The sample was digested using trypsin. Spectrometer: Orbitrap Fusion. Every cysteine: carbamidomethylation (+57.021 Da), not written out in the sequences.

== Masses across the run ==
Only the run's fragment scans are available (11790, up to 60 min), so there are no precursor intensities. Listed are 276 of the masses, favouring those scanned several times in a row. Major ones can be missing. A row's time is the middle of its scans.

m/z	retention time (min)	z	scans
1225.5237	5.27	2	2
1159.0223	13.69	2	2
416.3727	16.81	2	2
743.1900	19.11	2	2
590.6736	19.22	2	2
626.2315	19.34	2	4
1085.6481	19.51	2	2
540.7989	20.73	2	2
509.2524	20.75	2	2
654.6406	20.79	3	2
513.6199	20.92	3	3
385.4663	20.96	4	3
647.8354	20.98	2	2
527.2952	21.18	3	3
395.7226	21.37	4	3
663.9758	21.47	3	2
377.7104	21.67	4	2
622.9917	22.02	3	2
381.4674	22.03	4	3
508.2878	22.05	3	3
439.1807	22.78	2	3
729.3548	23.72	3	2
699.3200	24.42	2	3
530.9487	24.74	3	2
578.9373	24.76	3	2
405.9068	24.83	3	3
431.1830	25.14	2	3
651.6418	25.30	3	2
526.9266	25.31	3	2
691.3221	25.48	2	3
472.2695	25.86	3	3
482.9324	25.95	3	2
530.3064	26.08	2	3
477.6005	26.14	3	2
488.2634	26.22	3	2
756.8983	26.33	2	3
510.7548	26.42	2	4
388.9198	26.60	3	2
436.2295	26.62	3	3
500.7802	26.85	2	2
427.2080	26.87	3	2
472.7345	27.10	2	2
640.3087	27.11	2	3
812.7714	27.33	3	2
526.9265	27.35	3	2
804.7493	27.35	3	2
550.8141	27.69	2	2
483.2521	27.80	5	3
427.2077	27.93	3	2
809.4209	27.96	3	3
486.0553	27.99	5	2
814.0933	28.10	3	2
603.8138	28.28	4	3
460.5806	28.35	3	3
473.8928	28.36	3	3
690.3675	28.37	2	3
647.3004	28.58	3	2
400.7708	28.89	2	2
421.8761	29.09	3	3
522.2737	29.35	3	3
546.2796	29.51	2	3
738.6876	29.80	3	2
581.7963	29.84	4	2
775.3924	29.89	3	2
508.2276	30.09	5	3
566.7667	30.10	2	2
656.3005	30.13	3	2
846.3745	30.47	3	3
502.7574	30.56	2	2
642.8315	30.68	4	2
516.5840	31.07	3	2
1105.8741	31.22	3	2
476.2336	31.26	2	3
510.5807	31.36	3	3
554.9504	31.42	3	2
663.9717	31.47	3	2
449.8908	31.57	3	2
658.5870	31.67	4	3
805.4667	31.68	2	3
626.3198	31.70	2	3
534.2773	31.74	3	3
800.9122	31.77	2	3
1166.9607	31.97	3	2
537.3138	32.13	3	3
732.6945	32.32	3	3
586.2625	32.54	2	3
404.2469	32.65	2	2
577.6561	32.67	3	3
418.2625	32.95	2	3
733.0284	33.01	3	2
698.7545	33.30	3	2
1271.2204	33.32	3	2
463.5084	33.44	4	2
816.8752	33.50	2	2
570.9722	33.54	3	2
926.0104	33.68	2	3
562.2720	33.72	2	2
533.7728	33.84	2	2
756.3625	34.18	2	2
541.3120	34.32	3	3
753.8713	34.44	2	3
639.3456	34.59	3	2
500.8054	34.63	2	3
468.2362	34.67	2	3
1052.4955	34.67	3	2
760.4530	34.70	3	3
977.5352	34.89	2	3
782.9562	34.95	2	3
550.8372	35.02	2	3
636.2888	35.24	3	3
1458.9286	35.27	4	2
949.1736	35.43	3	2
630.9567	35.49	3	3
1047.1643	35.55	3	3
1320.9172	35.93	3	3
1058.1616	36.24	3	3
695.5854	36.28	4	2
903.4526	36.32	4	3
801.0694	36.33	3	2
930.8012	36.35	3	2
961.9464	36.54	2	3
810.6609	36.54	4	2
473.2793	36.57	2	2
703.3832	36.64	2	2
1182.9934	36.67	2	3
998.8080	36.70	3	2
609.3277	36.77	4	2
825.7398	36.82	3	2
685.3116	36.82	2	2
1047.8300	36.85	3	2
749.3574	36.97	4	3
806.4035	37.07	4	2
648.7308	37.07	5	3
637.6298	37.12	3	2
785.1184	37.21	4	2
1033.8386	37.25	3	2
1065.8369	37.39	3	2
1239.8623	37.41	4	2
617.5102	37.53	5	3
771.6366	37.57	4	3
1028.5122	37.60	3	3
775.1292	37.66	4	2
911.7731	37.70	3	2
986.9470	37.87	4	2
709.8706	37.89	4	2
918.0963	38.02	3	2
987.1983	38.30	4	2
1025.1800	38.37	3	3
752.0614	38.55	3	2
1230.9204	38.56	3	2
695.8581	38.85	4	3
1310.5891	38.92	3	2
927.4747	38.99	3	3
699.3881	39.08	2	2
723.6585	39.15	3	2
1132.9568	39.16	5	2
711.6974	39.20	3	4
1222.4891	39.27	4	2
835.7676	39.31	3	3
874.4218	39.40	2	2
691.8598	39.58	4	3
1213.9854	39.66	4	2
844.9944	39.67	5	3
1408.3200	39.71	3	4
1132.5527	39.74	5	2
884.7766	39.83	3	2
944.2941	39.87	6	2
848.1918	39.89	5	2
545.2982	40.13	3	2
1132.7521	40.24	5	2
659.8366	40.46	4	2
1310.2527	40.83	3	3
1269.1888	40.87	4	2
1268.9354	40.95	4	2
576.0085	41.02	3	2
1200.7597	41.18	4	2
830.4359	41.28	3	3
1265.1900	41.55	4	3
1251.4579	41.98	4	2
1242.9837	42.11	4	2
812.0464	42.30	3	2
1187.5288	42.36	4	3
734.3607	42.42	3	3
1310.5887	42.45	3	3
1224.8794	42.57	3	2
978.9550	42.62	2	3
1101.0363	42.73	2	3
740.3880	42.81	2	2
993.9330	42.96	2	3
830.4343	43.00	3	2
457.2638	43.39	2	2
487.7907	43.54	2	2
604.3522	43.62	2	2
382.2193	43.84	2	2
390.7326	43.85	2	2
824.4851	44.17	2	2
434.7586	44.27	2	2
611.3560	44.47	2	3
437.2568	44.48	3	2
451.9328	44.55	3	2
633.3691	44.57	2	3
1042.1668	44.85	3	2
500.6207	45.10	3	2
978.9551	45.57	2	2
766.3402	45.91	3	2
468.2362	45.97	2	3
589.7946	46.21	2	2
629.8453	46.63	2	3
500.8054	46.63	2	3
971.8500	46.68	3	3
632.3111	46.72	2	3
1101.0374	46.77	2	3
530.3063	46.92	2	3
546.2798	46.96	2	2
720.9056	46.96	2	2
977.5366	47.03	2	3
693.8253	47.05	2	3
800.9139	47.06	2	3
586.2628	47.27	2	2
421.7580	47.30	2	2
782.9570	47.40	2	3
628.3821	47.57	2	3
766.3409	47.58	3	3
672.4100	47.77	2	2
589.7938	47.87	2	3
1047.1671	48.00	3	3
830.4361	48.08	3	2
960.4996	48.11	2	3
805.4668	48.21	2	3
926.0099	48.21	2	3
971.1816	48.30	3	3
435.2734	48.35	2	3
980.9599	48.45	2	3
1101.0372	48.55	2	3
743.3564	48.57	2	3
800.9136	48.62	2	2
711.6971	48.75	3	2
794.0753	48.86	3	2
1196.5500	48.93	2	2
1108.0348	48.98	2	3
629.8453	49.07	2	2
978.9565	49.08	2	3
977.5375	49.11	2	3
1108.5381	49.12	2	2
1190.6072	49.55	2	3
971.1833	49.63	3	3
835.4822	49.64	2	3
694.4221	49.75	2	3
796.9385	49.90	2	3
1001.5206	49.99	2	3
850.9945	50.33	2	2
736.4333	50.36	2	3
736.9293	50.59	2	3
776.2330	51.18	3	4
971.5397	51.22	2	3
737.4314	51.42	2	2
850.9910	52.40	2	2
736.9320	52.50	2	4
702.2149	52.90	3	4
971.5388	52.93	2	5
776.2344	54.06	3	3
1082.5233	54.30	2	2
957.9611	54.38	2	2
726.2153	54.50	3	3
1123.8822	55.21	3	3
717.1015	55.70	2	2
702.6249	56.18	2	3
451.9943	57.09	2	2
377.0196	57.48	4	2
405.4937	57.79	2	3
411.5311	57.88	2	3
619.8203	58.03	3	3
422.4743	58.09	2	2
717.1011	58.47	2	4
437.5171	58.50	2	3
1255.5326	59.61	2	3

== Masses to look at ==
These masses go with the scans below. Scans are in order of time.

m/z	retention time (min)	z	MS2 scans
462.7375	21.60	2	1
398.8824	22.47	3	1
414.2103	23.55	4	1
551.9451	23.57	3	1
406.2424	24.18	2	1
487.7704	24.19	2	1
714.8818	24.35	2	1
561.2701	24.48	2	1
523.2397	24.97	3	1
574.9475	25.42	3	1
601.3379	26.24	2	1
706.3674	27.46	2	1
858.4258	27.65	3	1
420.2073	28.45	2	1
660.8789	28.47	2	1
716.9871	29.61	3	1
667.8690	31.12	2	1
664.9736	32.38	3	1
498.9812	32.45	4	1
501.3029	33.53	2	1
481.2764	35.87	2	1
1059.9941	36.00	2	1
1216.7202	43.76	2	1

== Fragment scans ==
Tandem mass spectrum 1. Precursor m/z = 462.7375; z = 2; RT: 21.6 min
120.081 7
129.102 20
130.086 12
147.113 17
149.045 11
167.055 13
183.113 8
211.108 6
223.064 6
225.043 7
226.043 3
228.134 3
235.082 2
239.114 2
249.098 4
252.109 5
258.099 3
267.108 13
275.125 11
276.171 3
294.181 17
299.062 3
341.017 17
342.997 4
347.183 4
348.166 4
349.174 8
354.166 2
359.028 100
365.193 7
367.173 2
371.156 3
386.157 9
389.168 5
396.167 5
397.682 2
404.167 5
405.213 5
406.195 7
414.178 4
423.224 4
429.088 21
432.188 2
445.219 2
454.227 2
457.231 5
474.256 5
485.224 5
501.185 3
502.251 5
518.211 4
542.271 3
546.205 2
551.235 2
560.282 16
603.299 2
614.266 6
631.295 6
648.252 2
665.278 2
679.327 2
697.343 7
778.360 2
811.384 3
Peak annotations:
147.113	y1 +K
294.181	y2 +F
423.224	y3 +E
560.282	y4 +H
697.343	y5 +H
349.174	y5²⁺
811.384	y6 +N
406.195	y6²⁺
228.134	b2 +LN
365.193	b3 +H
502.251	b4 +H
631.295	b5 +E
778.360	b6 +F
129.102	y1-H2O
130.086	y1-NH3
276.171	y2-H2O
405.213	y3-H2O
542.271	y4-H2O
679.327	y5-H2O
397.682	y6-NH3²⁺
211.108	b2-NH3
347.183	b3-H2O
348.166	b3-NH3
485.224	b4-NH3
614.266	b5-NH3
474.256	a4
603.299	a5
454.227	p-NH3²⁺
386.157	int(HHE-H2O)
389.168	int(NHH)
396.167	int(HEF-H2O)
404.167	int(HHE)
414.178	int(HEF)
518.211	int(NHHE)
551.235	int(HHEF)
120.081	immonium F
Peptide: LNHHEFK [99%]

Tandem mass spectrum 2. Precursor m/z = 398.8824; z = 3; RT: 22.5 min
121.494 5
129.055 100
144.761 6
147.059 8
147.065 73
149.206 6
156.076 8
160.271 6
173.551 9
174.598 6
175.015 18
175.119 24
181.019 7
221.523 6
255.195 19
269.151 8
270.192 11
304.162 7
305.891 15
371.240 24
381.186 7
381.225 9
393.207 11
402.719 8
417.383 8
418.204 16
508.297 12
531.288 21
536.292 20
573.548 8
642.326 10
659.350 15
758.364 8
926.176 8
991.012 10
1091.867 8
Peak annotations:
175.119	y1 +R
304.162	y2 +E
418.204	y3 +N
531.288	y4 +L
659.350	y5 +Q
270.192	b2 +RL
536.292	b4 +EH
642.326	y5-NH3
381.225	b3-H2O
371.240	a3
508.297	a4
393.207	p-NH3³⁺
Peptide: RLEHQLNER [99%]

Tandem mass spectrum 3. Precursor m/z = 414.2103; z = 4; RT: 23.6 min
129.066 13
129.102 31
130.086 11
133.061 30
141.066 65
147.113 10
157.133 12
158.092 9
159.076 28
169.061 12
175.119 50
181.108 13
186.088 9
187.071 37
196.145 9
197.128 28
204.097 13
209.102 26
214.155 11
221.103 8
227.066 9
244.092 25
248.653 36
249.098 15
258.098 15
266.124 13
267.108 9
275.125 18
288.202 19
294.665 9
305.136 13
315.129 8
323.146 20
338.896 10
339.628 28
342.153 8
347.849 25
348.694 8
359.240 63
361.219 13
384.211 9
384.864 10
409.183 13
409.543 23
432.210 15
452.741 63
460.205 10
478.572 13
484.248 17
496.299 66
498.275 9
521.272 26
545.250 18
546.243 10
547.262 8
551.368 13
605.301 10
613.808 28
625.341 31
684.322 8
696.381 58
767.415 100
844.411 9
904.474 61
Peak annotations:
175.119	y1 +R
288.202	y2 +L
359.240	y3 +A
496.299	y4 +H
248.653	y4²⁺
625.341	y5 +E
696.381	y6 +A
348.694	y6²⁺
767.415	y7 +A
384.211	y7²⁺
904.474	y8 +H
452.741	y8²⁺
521.272	y9²⁺ +H
347.849	y9³⁺
613.808	y11²⁺ +GQ
409.543	y11³⁺
187.071	b2 +AD
315.129	b3 +Q
158.092	y1-NH3
605.301	y11-NH3²⁺
169.061	b2-H2O
159.076	a2
181.108	int(HA-CO)
186.088	int(GQ)
209.102	int(HA)
244.092	int(DQ)
249.098	int(EH-H2O)
266.124	int(QH)
267.108	int(EH)
275.125	int(HH)
323.146	int(GQH)
409.183	int(HAAE)
460.205	int(GQHH)
Peptide: ADQLGQHHAAEHALR [99%]

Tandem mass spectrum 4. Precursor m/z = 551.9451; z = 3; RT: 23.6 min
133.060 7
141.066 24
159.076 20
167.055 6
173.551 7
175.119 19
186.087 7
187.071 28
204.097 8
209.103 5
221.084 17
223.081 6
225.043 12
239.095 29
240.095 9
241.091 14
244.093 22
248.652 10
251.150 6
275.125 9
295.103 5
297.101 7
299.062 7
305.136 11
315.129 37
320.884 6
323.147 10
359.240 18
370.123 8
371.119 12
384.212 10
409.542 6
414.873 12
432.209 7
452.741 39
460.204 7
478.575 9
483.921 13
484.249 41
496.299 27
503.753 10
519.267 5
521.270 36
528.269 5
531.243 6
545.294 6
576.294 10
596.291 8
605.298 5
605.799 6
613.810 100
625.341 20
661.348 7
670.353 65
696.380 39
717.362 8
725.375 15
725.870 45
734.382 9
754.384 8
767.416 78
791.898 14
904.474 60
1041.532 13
The same neutral mass as scan 3, in a different charge state and at about the same time. Recurring here: scan 3's y5, y6, y7, y7²⁺, y8, y8²⁺, y9²⁺ and y11²⁺.
Peak annotations:
175.119	y1 +R
359.240	y3 +AL
496.299	y4 +H
248.652	y4²⁺
625.341	y5 +E
696.380	y6 +A
767.416	y7 +A
384.212	y7²⁺
904.474	y8 +H
452.741	y8²⁺
1041.532	y9 +H
521.270	y9²⁺
613.810	y11²⁺ +GQ
670.353	y12²⁺ +L
734.382	y13²⁺ +Q
791.898	y14²⁺ +D
528.269	y14³⁺
187.071	b2 +AD
315.129	b3 +Q
576.294	y10-H2O²⁺
605.298	y11-NH3²⁺
661.348	y12-H2O²⁺
725.375	y13-H2O²⁺
725.870	y13-NH3²⁺
159.076	a2
186.087	int(GQ)
209.103	int(HA)
244.093	int(DQ)
275.125	int(HH)
323.147	int(GQH)
460.204	int(GQHH)
605.799	y11-NH3²⁺ isotope
Peptide: ADQLGQHHAAEHALR [99%]

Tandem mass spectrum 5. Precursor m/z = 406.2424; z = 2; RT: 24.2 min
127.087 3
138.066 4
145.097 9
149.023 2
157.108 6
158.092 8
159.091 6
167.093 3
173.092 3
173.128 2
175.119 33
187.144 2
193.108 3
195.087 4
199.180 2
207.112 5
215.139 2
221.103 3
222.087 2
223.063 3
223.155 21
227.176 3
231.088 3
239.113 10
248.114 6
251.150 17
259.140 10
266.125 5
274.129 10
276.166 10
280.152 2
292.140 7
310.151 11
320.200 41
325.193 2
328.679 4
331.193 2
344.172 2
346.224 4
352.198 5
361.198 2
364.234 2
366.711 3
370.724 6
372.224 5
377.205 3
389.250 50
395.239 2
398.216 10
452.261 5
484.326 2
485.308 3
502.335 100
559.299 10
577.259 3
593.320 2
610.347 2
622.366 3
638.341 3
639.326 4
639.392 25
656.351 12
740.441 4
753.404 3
Peak annotations:
175.119	y1 +R
276.166	y2 +T
389.250	y3 +L
502.335	y4 +L
639.392	y5 +H
320.200	y5²⁺
740.441	y6 +T
370.724	y6²⁺
173.092	b2 +AT
310.151	b3 +H
157.108	y1-H2O
158.092	y1-NH3
259.140	y2-NH3
372.224	y3-NH3
484.326	y4-H2O
485.308	y4-NH3
622.366	y5-NH3
292.140	b3-H2O
145.097	a2
187.144	int(LT-CO)
199.180	int(LL-CO)
215.139	int(LT)
221.103	int(TH-H2O)
223.155	int(HL-CO)
227.176	int(LL)
239.113	int(TH)
251.150	int(HL)
352.198	int(THL)
364.234	int(HLL)
Peptide: ATHLLTR [99%]

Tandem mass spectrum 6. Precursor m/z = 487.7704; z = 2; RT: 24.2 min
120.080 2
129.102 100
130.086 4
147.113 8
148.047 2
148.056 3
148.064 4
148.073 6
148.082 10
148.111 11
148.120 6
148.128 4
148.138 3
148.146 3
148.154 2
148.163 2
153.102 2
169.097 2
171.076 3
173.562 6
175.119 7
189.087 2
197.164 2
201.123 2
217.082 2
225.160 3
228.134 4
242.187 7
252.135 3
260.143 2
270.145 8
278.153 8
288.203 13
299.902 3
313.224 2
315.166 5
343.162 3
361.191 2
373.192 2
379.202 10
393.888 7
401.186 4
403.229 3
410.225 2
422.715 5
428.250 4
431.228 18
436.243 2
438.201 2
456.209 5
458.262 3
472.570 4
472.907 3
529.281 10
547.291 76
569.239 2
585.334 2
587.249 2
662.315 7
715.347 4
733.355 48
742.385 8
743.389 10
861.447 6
Peak annotations:
147.113	y1 +K
278.153	y2 +M
379.202	y3 +T
547.291	y5 +PA
662.315	y6 +D
733.355	y7 +A
861.447	y8 +K
431.228	y8²⁺
242.187	b2 +LK
313.224	b3 +A
428.250	b4 +D
129.102	y1-H2O
130.086	y1-NH3
260.143	y2-H2O
361.191	y3-H2O
529.281	y5-H2O
715.347	y7-H2O
422.715	y8-NH3²⁺
225.160	b2-NH3
169.097	int(PA)
252.135	int(PAT-H2O)
270.145	int(PAT)
315.166	int(KAD)
401.186	int(PATM)
Peptide: LKADPATMK [99%]

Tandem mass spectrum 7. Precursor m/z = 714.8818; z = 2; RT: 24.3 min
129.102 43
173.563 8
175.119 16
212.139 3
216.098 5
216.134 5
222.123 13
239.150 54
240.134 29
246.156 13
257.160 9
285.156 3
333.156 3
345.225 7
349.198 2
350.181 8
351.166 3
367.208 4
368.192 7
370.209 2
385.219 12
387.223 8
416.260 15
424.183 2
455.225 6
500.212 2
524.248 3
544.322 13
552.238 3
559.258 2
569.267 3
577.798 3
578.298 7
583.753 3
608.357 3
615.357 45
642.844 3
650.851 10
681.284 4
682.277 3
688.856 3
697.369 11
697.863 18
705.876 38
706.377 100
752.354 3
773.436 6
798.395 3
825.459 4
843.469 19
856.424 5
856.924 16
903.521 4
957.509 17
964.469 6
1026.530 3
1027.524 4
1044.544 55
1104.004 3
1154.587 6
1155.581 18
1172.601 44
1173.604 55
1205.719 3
Peak annotations:
175.119	y1 +R
246.156	y2 +A
345.225	y3 +V
416.260	y4 +A
544.322	y5 +Q
615.357	y6 +A
843.469	y8 +EV
957.509	y9 +N
1044.544	y10 +S
1172.601	y11 +Q
650.851	y12²⁺ +K
257.160	b2 +QK
385.219	b3 +Q
825.459	y8-H2O
1026.530	y10-H2O
1027.524	y10-NH3
1154.587	y11-H2O
1155.581	y11-NH3
577.798	y11-H2O²⁺
239.150	b2-H2O
240.134	b2-NH3
367.208	b3-H2O
368.192	b3-NH3
455.225	b4-NH3
569.267	b5-NH3
705.876	p-H2O²⁺
216.098	int(QS)
370.209	int(VAQA)
1173.604	y11 isotope
Peptide: QKQSNEVAQAVAR [99%]

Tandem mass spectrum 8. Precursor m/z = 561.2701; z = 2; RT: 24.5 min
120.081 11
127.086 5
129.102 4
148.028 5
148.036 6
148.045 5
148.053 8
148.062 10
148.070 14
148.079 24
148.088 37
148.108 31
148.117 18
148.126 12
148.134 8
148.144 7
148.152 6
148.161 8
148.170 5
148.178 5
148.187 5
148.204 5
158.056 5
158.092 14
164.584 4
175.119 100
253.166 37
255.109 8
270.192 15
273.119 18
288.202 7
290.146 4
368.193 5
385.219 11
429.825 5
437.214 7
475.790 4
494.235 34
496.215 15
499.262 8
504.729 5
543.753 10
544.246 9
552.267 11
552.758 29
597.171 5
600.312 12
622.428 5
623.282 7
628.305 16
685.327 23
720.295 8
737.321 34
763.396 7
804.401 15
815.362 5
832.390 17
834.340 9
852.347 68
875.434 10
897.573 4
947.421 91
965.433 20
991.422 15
Peak annotations:
175.119	y1 +R
290.146	y2 +D
437.214	y3 +F
494.235	y4 +G
623.282	y5 +E
737.321	y6 +N
852.347	y7 +D
504.729	y8²⁺ +R
270.192	b2 +LR
385.219	b3 +D
499.262	b4 +N
628.305	b5 +E
685.327	b6 +G
832.390	b7 +F
947.421	b8 +D
158.092	y1-NH3
273.119	y2-NH3
720.295	y6-NH3
834.340	y7-H2O
991.422	y8-NH3
496.215	y8-NH3²⁺
253.166	b2-NH3
368.193	b3-NH3
815.362	b7-NH3
600.312	a5
804.401	a7
552.267	p-H2O²⁺
552.758	p-NH3²⁺
120.081	immonium F
Peptide: LRDNEGFDR [99%]

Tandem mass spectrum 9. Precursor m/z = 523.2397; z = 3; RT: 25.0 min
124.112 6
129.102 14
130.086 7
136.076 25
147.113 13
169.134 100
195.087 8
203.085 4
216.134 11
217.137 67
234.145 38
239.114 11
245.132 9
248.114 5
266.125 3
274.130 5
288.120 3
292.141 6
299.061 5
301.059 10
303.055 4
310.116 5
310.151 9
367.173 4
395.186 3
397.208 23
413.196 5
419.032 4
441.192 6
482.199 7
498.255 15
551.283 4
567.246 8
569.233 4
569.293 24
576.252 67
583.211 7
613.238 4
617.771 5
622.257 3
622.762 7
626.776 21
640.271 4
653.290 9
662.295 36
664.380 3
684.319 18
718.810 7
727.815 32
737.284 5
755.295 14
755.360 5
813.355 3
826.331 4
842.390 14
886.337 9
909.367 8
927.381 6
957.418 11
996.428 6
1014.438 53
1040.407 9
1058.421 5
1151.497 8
Peak annotations:
147.113	y1 +K
234.145	y2 +S
397.208	y3 +Y
498.255	y4 +T
569.293	y5 +A
684.319	y6 +D
755.360	y7 +A
842.390	y8 +S
957.418	y9 +D
1014.438	y10 +G
1151.497	y11 +H
576.252	y11²⁺
626.776	y12²⁺ +T
662.295	y13²⁺ +A
727.815	y14²⁺ +M
245.132	b2 +LM
813.355	b8
129.102	y1-H2O
130.086	y1-NH3
216.134	y2-H2O
551.283	y5-H2O
996.428	y10-H2O
567.246	y11-H2O²⁺
617.771	y12-H2O²⁺
653.290	y13-H2O²⁺
718.810	y14-H2O²⁺
217.137	a2
195.087	int(HG)
203.085	int(MA)
239.114	int(TH)
288.120	int(DAT)
292.141	int(ATH-H2O)
310.116	int(HGD)
310.151	int(ATH)
367.173	int(ATHG)
441.192	int(MATH)
136.076	immonium Y
Peptide: LMATHGDSADATYSK [99%]

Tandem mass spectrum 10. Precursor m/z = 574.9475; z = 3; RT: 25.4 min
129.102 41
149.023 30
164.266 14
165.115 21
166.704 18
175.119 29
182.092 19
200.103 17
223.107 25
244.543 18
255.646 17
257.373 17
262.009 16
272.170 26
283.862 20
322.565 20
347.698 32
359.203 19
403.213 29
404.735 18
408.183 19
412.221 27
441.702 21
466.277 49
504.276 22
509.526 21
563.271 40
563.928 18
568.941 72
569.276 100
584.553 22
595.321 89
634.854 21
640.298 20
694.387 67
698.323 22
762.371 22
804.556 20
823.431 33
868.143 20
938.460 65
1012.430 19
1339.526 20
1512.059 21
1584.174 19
Peak annotations:
175.119	y1 +R
466.277	y3 +KY
595.321	y4 +E
694.387	y5 +V
347.698	y5²⁺
823.431	y6 +E
412.221	y6²⁺
938.460	y7 +D
569.276	y9²⁺ +AQ
698.323	y11²⁺ +EE
762.371	y12²⁺ +K
200.103	b2 +QA
403.213	y6-H2O²⁺
182.092	b2-H2O
640.298	b6-NH3
441.702	b8-H2O²⁺
1012.430	b9-NH3
568.941	p-H2O³⁺
Peptide: QAKEEAQDEVEKYR [99%]

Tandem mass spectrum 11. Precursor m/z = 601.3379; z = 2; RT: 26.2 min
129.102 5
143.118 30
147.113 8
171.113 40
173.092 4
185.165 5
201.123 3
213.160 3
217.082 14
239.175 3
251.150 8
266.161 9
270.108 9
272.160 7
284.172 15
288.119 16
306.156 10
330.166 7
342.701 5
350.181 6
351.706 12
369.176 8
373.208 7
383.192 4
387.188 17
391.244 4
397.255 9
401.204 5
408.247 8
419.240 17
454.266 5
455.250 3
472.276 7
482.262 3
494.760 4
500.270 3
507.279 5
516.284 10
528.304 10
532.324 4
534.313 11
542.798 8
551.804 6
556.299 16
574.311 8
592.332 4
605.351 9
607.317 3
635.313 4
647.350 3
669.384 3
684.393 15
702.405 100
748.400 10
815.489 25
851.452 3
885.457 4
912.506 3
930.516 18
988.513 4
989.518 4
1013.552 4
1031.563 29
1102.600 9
Peak annotations:
147.113	y1 +K
284.172	y2 +H
397.255	y3 +L
534.313	y4 +H
605.351	y5 +A
702.405	y6 +P
351.706	y6²⁺
815.489	y7 +L
408.247	y7²⁺
930.516	y8 +D
1031.563	y9 +T
516.284	y9²⁺
1102.600	y10 +A
551.804	y10²⁺
171.113	b2 +VA
272.160	b3 +T
387.188	b4 +D
500.270	b5 +L
129.102	y1-H2O
266.161	y2-H2O
912.506	y8-H2O
1013.552	y9-H2O
507.279	y9-H2O²⁺
542.798	y10-H2O²⁺
369.176	b4-H2O
482.262	b5-H2O
143.118	a2
472.276	a5
592.332	p-H2O²⁺
173.092	int(AT)
217.082	int(TD)
251.150	int(HL)
270.108	int(ATD-H2O)
288.119	int(ATD)
306.156	int(PAH)
330.166	int(TDL)
401.204	int(ATDL)
419.240	int(LPAH)
556.299	int(PAHLH)
Peptide: VATDLPAHLHK [99%]

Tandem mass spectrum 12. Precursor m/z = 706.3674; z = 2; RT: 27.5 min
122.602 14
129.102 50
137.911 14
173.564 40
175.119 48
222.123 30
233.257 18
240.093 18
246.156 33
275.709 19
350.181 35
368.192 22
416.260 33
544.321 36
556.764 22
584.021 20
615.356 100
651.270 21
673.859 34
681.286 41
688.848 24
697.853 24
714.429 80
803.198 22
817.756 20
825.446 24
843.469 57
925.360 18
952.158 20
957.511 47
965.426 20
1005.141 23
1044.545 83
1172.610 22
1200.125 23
Compared with scan 7, this peptide measures about 17.03 Da lighter. Shared peaks include that scan's y2, y4, y5, y6, y8, y9, y10 and y11. Shifted by that mass: that scan's b3 to 368.192.
Peak annotations:
175.119	y1 +R
246.156	y2 +A
416.260	y4 +AV
544.321	y5 +Q
615.356	y6 +A
714.429	y7 +V
843.469	y8 +E
957.511	y9 +N
1044.545	y10 +S
1172.610	y11 +Q
368.192	b3 +(pyro)-QKQ
222.123	b2-H2O
350.181	b3-H2O
681.286	b6-NH3
697.853	p-NH3²⁺
Peptide: (pyro)-QKQSNEVAQAVAR [99%]

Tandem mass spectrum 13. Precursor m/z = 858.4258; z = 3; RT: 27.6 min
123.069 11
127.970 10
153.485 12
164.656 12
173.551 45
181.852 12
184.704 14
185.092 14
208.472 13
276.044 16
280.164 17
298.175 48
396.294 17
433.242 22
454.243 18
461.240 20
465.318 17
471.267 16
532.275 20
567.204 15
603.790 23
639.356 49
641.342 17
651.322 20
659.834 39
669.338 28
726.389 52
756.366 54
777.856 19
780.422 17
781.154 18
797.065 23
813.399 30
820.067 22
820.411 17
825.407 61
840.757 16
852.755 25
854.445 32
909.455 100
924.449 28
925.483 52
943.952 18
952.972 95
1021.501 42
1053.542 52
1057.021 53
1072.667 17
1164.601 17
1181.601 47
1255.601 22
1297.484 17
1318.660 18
Peak annotations:
471.267	y4
639.356	y6 +PA
726.389	y7 +S
854.445	y8 +Q
925.483	y9 +A
1053.542	y10 +Q
1181.601	y11 +Q
1318.660	y12 +H
659.834	y12²⁺
825.407	y15²⁺ +PYA
909.455	y17²⁺ +PA
952.972	y18²⁺ +S
1057.021	y20²⁺ +AH
797.065	y22³⁺ +LY
185.092	b2 +SP
298.175	b3 +L
461.240	b4 +Y
532.275	b5 +A
669.338	b6 +H
756.366	b7 +S
924.449	b9 +PA
1021.501	b10 +P
1255.601	b12 +YA
454.243	y4-NH3
280.164	b3-H2O
651.322	b6-H2O
433.242	a4
641.342	a6
852.755	p-NH3³⁺
Peptide: SPLYAHSPAPYAHQQAQSPAPQAR [99%]

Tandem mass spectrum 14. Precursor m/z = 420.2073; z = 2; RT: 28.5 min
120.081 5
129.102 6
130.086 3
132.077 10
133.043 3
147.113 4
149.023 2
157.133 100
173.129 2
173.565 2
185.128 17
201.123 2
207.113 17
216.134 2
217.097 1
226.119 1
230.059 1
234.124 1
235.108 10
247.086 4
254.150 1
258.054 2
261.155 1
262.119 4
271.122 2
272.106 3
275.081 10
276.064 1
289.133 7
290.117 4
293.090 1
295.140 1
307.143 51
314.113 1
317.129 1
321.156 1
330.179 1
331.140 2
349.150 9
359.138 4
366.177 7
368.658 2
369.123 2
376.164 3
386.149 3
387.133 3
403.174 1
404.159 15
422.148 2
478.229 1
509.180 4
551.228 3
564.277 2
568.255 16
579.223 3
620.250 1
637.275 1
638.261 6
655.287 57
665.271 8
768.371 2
Peak annotations:
147.113	y1 +K
307.143	y2 +C
568.255	y4 +FN
655.287	y5 +S
768.371	y6 +L
185.128	b2 +AL
129.102	y1-H2O
130.086	y1-NH3
289.133	y2-H2O
290.117	y2-NH3
403.174	y3-H2O
404.159	y3-NH3
551.228	y4-NH3
637.275	y5-H2O
638.261	y5-NH3
254.150	b3-H2O
157.133	a2
173.129	int(LS-CO)
201.123	int(LS)
207.113	int(SF-CO)
217.097	int(SF-H2O)
234.124	int(FN-CO)
235.108	int(SF)
247.086	int(NC-CO)
262.119	int(FN)
275.081	int(NC)
331.140	int(SFN-H2O)
349.150	int(SFN)
422.148	int(FNC)
509.180	int(SFNC)
120.081	immonium F
133.043	immonium C(cam)
Peptide: ALSFNCK [95%]

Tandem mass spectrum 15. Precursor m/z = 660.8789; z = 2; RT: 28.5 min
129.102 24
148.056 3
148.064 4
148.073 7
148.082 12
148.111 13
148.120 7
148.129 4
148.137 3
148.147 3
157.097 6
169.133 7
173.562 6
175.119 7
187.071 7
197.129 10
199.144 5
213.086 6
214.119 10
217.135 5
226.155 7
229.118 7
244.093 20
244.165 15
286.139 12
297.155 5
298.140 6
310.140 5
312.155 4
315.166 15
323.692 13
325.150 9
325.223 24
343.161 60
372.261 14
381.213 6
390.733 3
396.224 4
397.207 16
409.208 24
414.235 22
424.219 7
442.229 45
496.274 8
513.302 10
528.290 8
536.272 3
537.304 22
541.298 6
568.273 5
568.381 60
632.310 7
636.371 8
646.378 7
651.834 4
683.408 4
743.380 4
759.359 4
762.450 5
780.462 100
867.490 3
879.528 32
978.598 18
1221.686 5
Peak annotations:
780.462	y6
390.733	y6²⁺
879.528	y7 +V
978.598	y8 +V
343.161	b3 +NDI
442.229	b4 +V
541.298	b5 +V
129.102	y1-H2O
762.450	y6-H2O
325.150	b3-H2O
424.219	b4-H2O
315.166	a3
414.235	a4
513.302	a5
Peptide: NDIVVTKKEFK [90%]

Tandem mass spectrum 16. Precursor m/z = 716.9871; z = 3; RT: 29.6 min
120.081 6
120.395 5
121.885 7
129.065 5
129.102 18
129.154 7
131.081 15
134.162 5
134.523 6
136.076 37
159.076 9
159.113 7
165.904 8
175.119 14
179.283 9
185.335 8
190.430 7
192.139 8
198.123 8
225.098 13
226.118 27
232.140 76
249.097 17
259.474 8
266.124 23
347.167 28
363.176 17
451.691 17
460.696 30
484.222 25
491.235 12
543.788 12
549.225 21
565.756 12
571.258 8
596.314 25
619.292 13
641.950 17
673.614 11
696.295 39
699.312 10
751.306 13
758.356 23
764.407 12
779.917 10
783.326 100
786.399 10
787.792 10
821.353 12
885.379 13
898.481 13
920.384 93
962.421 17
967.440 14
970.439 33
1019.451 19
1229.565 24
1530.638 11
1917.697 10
Peak annotations:
175.119	y1 +R
232.140	y2 +G
347.167	y3 +D
549.225	y5 +SD
696.295	y6 +F
783.326	y7 +S
920.384	y8 +H
460.696	y8²⁺
1019.451	y9 +V
962.421	y16²⁺
641.950	y16³⁺
226.118	b2 +PQ
363.176	b3 +H
491.235	b4 +Q
619.292	b5 +Q
967.440	b8 +YAN
484.222	b8²⁺
565.756	b9²⁺ +Y
1229.565	b10 +V
451.691	y8-H2O²⁺
821.353	y14-NH3²⁺
885.379	y15-NH3²⁺
198.123	a2
225.098	int(HS)
266.124	int(QH)
120.081	immonium F
136.076	immonium Y
Peptide: PQHQQYANYVHSFSDDGR [99%]

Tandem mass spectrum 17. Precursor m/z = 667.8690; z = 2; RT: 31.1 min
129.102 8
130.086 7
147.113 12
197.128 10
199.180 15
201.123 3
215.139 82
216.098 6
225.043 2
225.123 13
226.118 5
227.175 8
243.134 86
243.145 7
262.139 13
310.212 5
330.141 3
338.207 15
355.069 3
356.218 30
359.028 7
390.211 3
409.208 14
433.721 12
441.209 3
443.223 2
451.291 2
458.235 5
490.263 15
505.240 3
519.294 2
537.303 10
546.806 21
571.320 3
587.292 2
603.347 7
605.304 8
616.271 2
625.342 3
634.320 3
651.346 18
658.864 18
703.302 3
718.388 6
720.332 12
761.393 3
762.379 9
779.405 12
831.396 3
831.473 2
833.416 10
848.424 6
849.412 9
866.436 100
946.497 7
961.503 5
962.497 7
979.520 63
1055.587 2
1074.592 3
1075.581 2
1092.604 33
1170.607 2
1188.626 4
Peak annotations:
147.113	y1 +K
262.139	y2 +D
409.208	y3 +F
537.303	y4 +K
651.346	y5 +N
779.405	y6 +Q
866.436	y7 +S
433.721	y7²⁺
979.520	y8 +L
490.263	y8²⁺
1092.604	y9 +L
546.806	y9²⁺
603.347	y10²⁺ +L
243.134	b2 +EL
356.218	b3 +L
1188.626	b10
129.102	y1-H2O
130.086	y1-NH3
519.294	y4-H2O
634.320	y5-NH3
761.393	y6-H2O
762.379	y6-NH3
848.424	y7-H2O
849.412	y7-NH3
961.503	y8-H2O
962.497	y8-NH3
1074.592	y9-H2O
1075.581	y9-NH3
225.123	b2-H2O
338.207	b3-H2O
451.291	b4-H2O
1055.587	b9-H2O
1170.607	b10-H2O
215.139	a2
658.864	p-H2O²⁺
199.180	int(LL-CO)
201.123	int(LS)
216.098	int(SQ)
227.175	int(LL)
243.145	int(NK)
330.141	int(SQN)
390.211	int(NKF)
443.223	int(LSQN)
458.235	int(SQNK)
505.240	int(NKFD)
Peptide: ELLLSQNKFDK [99%]

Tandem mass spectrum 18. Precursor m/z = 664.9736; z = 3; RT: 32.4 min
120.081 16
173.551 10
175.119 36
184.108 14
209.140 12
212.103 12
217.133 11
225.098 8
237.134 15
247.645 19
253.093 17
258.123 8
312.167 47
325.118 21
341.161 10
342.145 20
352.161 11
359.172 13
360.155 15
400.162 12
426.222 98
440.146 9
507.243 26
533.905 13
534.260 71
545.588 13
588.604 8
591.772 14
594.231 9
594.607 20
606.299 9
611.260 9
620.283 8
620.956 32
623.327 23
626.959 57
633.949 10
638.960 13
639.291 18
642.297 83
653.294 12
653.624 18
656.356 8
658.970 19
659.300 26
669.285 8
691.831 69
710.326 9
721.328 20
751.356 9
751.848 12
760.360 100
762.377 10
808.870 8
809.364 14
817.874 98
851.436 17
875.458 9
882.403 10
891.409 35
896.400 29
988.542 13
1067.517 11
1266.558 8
Peak annotations:
175.119	y1 +R
247.645	y3²⁺ +YR
623.327	y4 +E
312.167	y4²⁺
851.436	y6 +ID
426.222	y6²⁺
1067.517	y8 +TD
534.260	y8²⁺
591.772	y9²⁺ +D
642.297	y10²⁺ +T
691.831	y11²⁺ +V
760.360	y12²⁺ +H
817.874	y13²⁺ +D
545.588	y13³⁺
891.409	y14²⁺ +F
594.607	y14³⁺
626.959	y15³⁺ +P
212.103	b2 +NP
359.172	b3 +F
611.260	b5 +DH
710.326	b6 +V
606.299	y4-NH3
721.328	y5-NH3
1266.558	y10-NH3
751.356	y12-H2O²⁺
751.848	y12-NH3²⁺
808.870	y13-H2O²⁺
809.364	y13-NH3²⁺
882.403	y14-H2O²⁺
341.161	b3-H2O
342.145	b3-NH3
594.231	b5-NH3
184.108	a2
658.970	p-H2O³⁺
659.300	p-NH3³⁺
209.140	int(HV-CO)
225.098	int(DH-CO)
237.134	int(HV)
253.093	int(DH)
352.161	int(DHV)
360.155	int(PFD)
400.162	int(FDH)
120.081	immonium F
Peptide: NPFDHVTDTDIDEYRR [99%]

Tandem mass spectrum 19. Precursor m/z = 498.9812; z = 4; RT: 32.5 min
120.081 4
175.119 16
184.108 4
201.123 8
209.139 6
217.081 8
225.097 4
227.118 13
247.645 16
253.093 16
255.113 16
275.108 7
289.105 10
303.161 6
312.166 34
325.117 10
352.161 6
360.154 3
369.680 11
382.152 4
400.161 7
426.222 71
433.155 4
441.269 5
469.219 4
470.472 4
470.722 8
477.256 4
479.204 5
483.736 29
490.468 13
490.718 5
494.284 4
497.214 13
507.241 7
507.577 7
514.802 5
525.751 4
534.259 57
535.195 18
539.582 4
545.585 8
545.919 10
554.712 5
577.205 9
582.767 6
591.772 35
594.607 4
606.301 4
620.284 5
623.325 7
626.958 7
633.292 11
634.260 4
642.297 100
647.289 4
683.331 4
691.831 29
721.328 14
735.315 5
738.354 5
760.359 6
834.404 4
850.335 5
The same neutral mass as scan 18, at another charge and at about the same time. Shared peaks include that scan's y8²⁺, y9²⁺, y10²⁺, y11²⁺, y12²⁺, y13³⁺, y14³⁺ and y15³⁺.
Peak annotations:
175.119	y1 +R
494.284	y3 +YR
247.645	y3²⁺
623.325	y4 +E
312.166	y4²⁺
738.354	y5 +D
369.680	y5²⁺
426.222	y6²⁺ +I
483.736	y7²⁺ +D
534.259	y8²⁺ +T
591.772	y9²⁺ +D
642.297	y10²⁺ +T
691.831	y11²⁺ +V
760.359	y12²⁺ +H
507.241	y12³⁺
545.585	y13³⁺ +D
594.607	y14³⁺ +F
626.958	y15³⁺ +P
470.472	y15⁴⁺
477.256	y3-NH3
606.301	y4-NH3
303.161	y4-H2O²⁺
721.328	y5-NH3
834.404	y6-NH3
525.751	y8-NH3²⁺
582.767	y9-H2O²⁺
633.292	y10-H2O²⁺
184.108	a2
201.123	int(VT)
217.081	int(TD)
225.097	int(DH-CO)
253.093	int(DH)
352.161	int(DHV)
360.154	int(PFD)
400.161	int(FDH)
433.155	int(TDTD)
497.214	int(PFDH)
120.081	immonium F
470.722	y15⁴⁺ isotope
507.577	y12³⁺ isotope
545.919	y13³⁺ isotope
Peptide: NPFDHVTDTDIDEYRR [99%]

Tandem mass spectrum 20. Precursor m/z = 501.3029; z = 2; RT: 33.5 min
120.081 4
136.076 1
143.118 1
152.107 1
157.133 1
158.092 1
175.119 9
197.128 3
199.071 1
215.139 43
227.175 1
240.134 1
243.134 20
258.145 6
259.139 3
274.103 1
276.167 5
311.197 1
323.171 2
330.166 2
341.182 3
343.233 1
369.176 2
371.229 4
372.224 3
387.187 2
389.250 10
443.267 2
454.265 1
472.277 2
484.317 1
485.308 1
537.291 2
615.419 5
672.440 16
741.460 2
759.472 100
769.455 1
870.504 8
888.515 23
Peak annotations:
175.119	y1 +R
276.167	y2 +T
389.250	y3 +L
615.419	y5 +II
672.440	y6 +G
759.472	y7 +S
888.515	y8 +E
243.134	b2 +LE
330.166	b3 +S
387.187	b4 +G
158.092	y1-NH3
259.139	y2-NH3
372.224	y3-NH3
485.308	y4-NH3
741.460	y7-H2O
870.504	y8-H2O
369.176	b4-H2O
215.139	a2
227.175	int(II)
240.134	int(SGI-H2O)
258.145	int(SGI)
274.103	int(ESG)
371.229	int(SGII)
Peptide: LESGIILTR [99%]

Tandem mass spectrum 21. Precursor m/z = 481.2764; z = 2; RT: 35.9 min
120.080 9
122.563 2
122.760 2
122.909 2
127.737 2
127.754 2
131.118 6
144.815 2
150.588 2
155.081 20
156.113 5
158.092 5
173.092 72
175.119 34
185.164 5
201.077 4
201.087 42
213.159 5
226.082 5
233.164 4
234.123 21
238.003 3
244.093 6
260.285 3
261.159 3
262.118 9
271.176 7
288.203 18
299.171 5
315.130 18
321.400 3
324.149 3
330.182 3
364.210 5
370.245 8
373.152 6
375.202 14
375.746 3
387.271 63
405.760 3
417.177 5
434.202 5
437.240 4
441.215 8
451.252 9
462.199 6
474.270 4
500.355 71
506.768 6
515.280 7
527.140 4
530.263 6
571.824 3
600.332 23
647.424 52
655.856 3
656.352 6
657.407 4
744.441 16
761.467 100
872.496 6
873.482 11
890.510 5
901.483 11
Peak annotations:
175.119	y1 +R
288.203	y2 +L
387.271	y3 +V
500.355	y4 +I
647.424	y5 +F
761.467	y6 +N
890.510	y7 +E
201.087	b2 +AE
315.130	b3 +N
462.199	b4 +F
158.092	y1-NH3
271.176	y2-NH3
370.245	y3-NH3
744.441	y6-NH3
872.496	y7-H2O
873.482	y7-NH3
437.240	y7-NH3²⁺
173.092	a2
434.202	a4
185.164	int(IV-CO)
213.159	int(IV)
226.082	int(EN-H2O)
233.164	int(FI-CO)
234.123	int(NF-CO)
244.093	int(EN)
261.159	int(FI)
262.118	int(NF)
375.202	int(NFI)
474.270	int(NFIV)
120.080	immonium F
Peptide: AENFIVLR [99%]

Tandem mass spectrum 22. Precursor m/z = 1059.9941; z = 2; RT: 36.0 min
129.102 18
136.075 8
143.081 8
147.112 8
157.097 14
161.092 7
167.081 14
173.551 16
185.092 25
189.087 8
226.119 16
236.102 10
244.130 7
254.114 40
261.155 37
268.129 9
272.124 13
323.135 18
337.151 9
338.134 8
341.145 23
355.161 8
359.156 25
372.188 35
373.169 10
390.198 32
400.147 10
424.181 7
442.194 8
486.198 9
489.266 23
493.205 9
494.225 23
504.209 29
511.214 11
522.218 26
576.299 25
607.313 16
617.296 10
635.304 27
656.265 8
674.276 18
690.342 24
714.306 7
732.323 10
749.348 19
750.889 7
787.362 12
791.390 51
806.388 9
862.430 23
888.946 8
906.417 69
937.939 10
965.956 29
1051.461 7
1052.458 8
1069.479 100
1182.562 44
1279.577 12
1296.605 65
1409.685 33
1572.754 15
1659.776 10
Peak annotations:
147.112	y1 +K
261.155	y2 +N
390.198	y3 +E
489.266	y4 +V
576.299	y5 +S
690.342	y6 +N
791.390	y7 +T
906.417	y8 +D
1069.479	y9 +Y
1182.562	y10 +L
1296.605	y11 +N
1409.685	y12 +L
1572.754	y13 +Y
1659.776	y14 +S
965.956	y17²⁺ +PSS
189.087	b2 +ST
373.169	b4 +PS
129.102	y1-H2O
244.130	y2-NH3
372.188	y3-H2O
1052.458	y9-NH3
1279.577	y11-NH3
268.129	b3-H2O
355.161	b4-H2O
442.194	b5-H2O
161.092	a2
157.097	int(PS-CO)
167.081	int(PS-H2O)
185.092	int(PS)
254.114	int(PSS-H2O)
272.124	int(PSS)
338.134	int(SSY)
359.156	int(PSSS)
522.218	int(PSSSY)
635.304	int(PSSSYL)
136.075	immonium Y
Peptide: STPSSSYLNLYDTNSVENK [99%]

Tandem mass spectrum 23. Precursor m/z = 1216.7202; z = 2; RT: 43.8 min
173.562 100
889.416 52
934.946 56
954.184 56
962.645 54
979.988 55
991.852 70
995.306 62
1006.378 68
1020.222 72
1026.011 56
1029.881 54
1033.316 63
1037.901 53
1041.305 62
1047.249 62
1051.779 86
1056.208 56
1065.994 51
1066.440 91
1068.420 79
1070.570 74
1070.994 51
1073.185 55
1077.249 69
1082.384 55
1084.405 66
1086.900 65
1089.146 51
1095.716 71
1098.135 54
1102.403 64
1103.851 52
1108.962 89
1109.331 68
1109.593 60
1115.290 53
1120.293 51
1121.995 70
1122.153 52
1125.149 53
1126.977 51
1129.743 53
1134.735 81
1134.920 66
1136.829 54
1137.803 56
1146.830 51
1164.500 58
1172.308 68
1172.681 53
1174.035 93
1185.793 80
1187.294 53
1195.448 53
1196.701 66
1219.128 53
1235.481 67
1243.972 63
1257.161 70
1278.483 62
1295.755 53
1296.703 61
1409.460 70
Peak annotations: none
Peptide: none found

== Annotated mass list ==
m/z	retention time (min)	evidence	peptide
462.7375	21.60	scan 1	LNHHEFK
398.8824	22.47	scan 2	RLEHQLNER
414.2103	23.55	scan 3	ADQLGQHHAAEHALR
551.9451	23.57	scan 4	ADQLGQHHAAEHALR
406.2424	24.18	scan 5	ATHLLTR
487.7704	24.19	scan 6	LKADPATMK
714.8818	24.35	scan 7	QKQSNEVAQAVAR
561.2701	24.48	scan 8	LRDNEGFDR
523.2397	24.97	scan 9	LMATHGDSADATYSK
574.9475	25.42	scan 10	QAKEEAQDEVEKYR
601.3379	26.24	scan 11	VATDLPAHLHK
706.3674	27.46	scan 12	(pyro)-QKQSNEVAQAVAR
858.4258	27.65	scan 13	SPLYAHSPAPYAHQQAQSPAPQAR
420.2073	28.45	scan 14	ALSFNCK
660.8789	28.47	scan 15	NDIVVTKKEFK
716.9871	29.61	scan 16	PQHQQYANYVHSFSDDGR
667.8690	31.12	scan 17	ELLLSQNKFDK
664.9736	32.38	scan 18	NPFDHVTDTDIDEYRR
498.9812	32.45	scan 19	NPFDHVTDTDIDEYRR
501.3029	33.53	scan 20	LESGIILTR
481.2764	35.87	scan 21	AENFIVLR
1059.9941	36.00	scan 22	STPSSSYLNLYDTNSVENK
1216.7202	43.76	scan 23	not assigned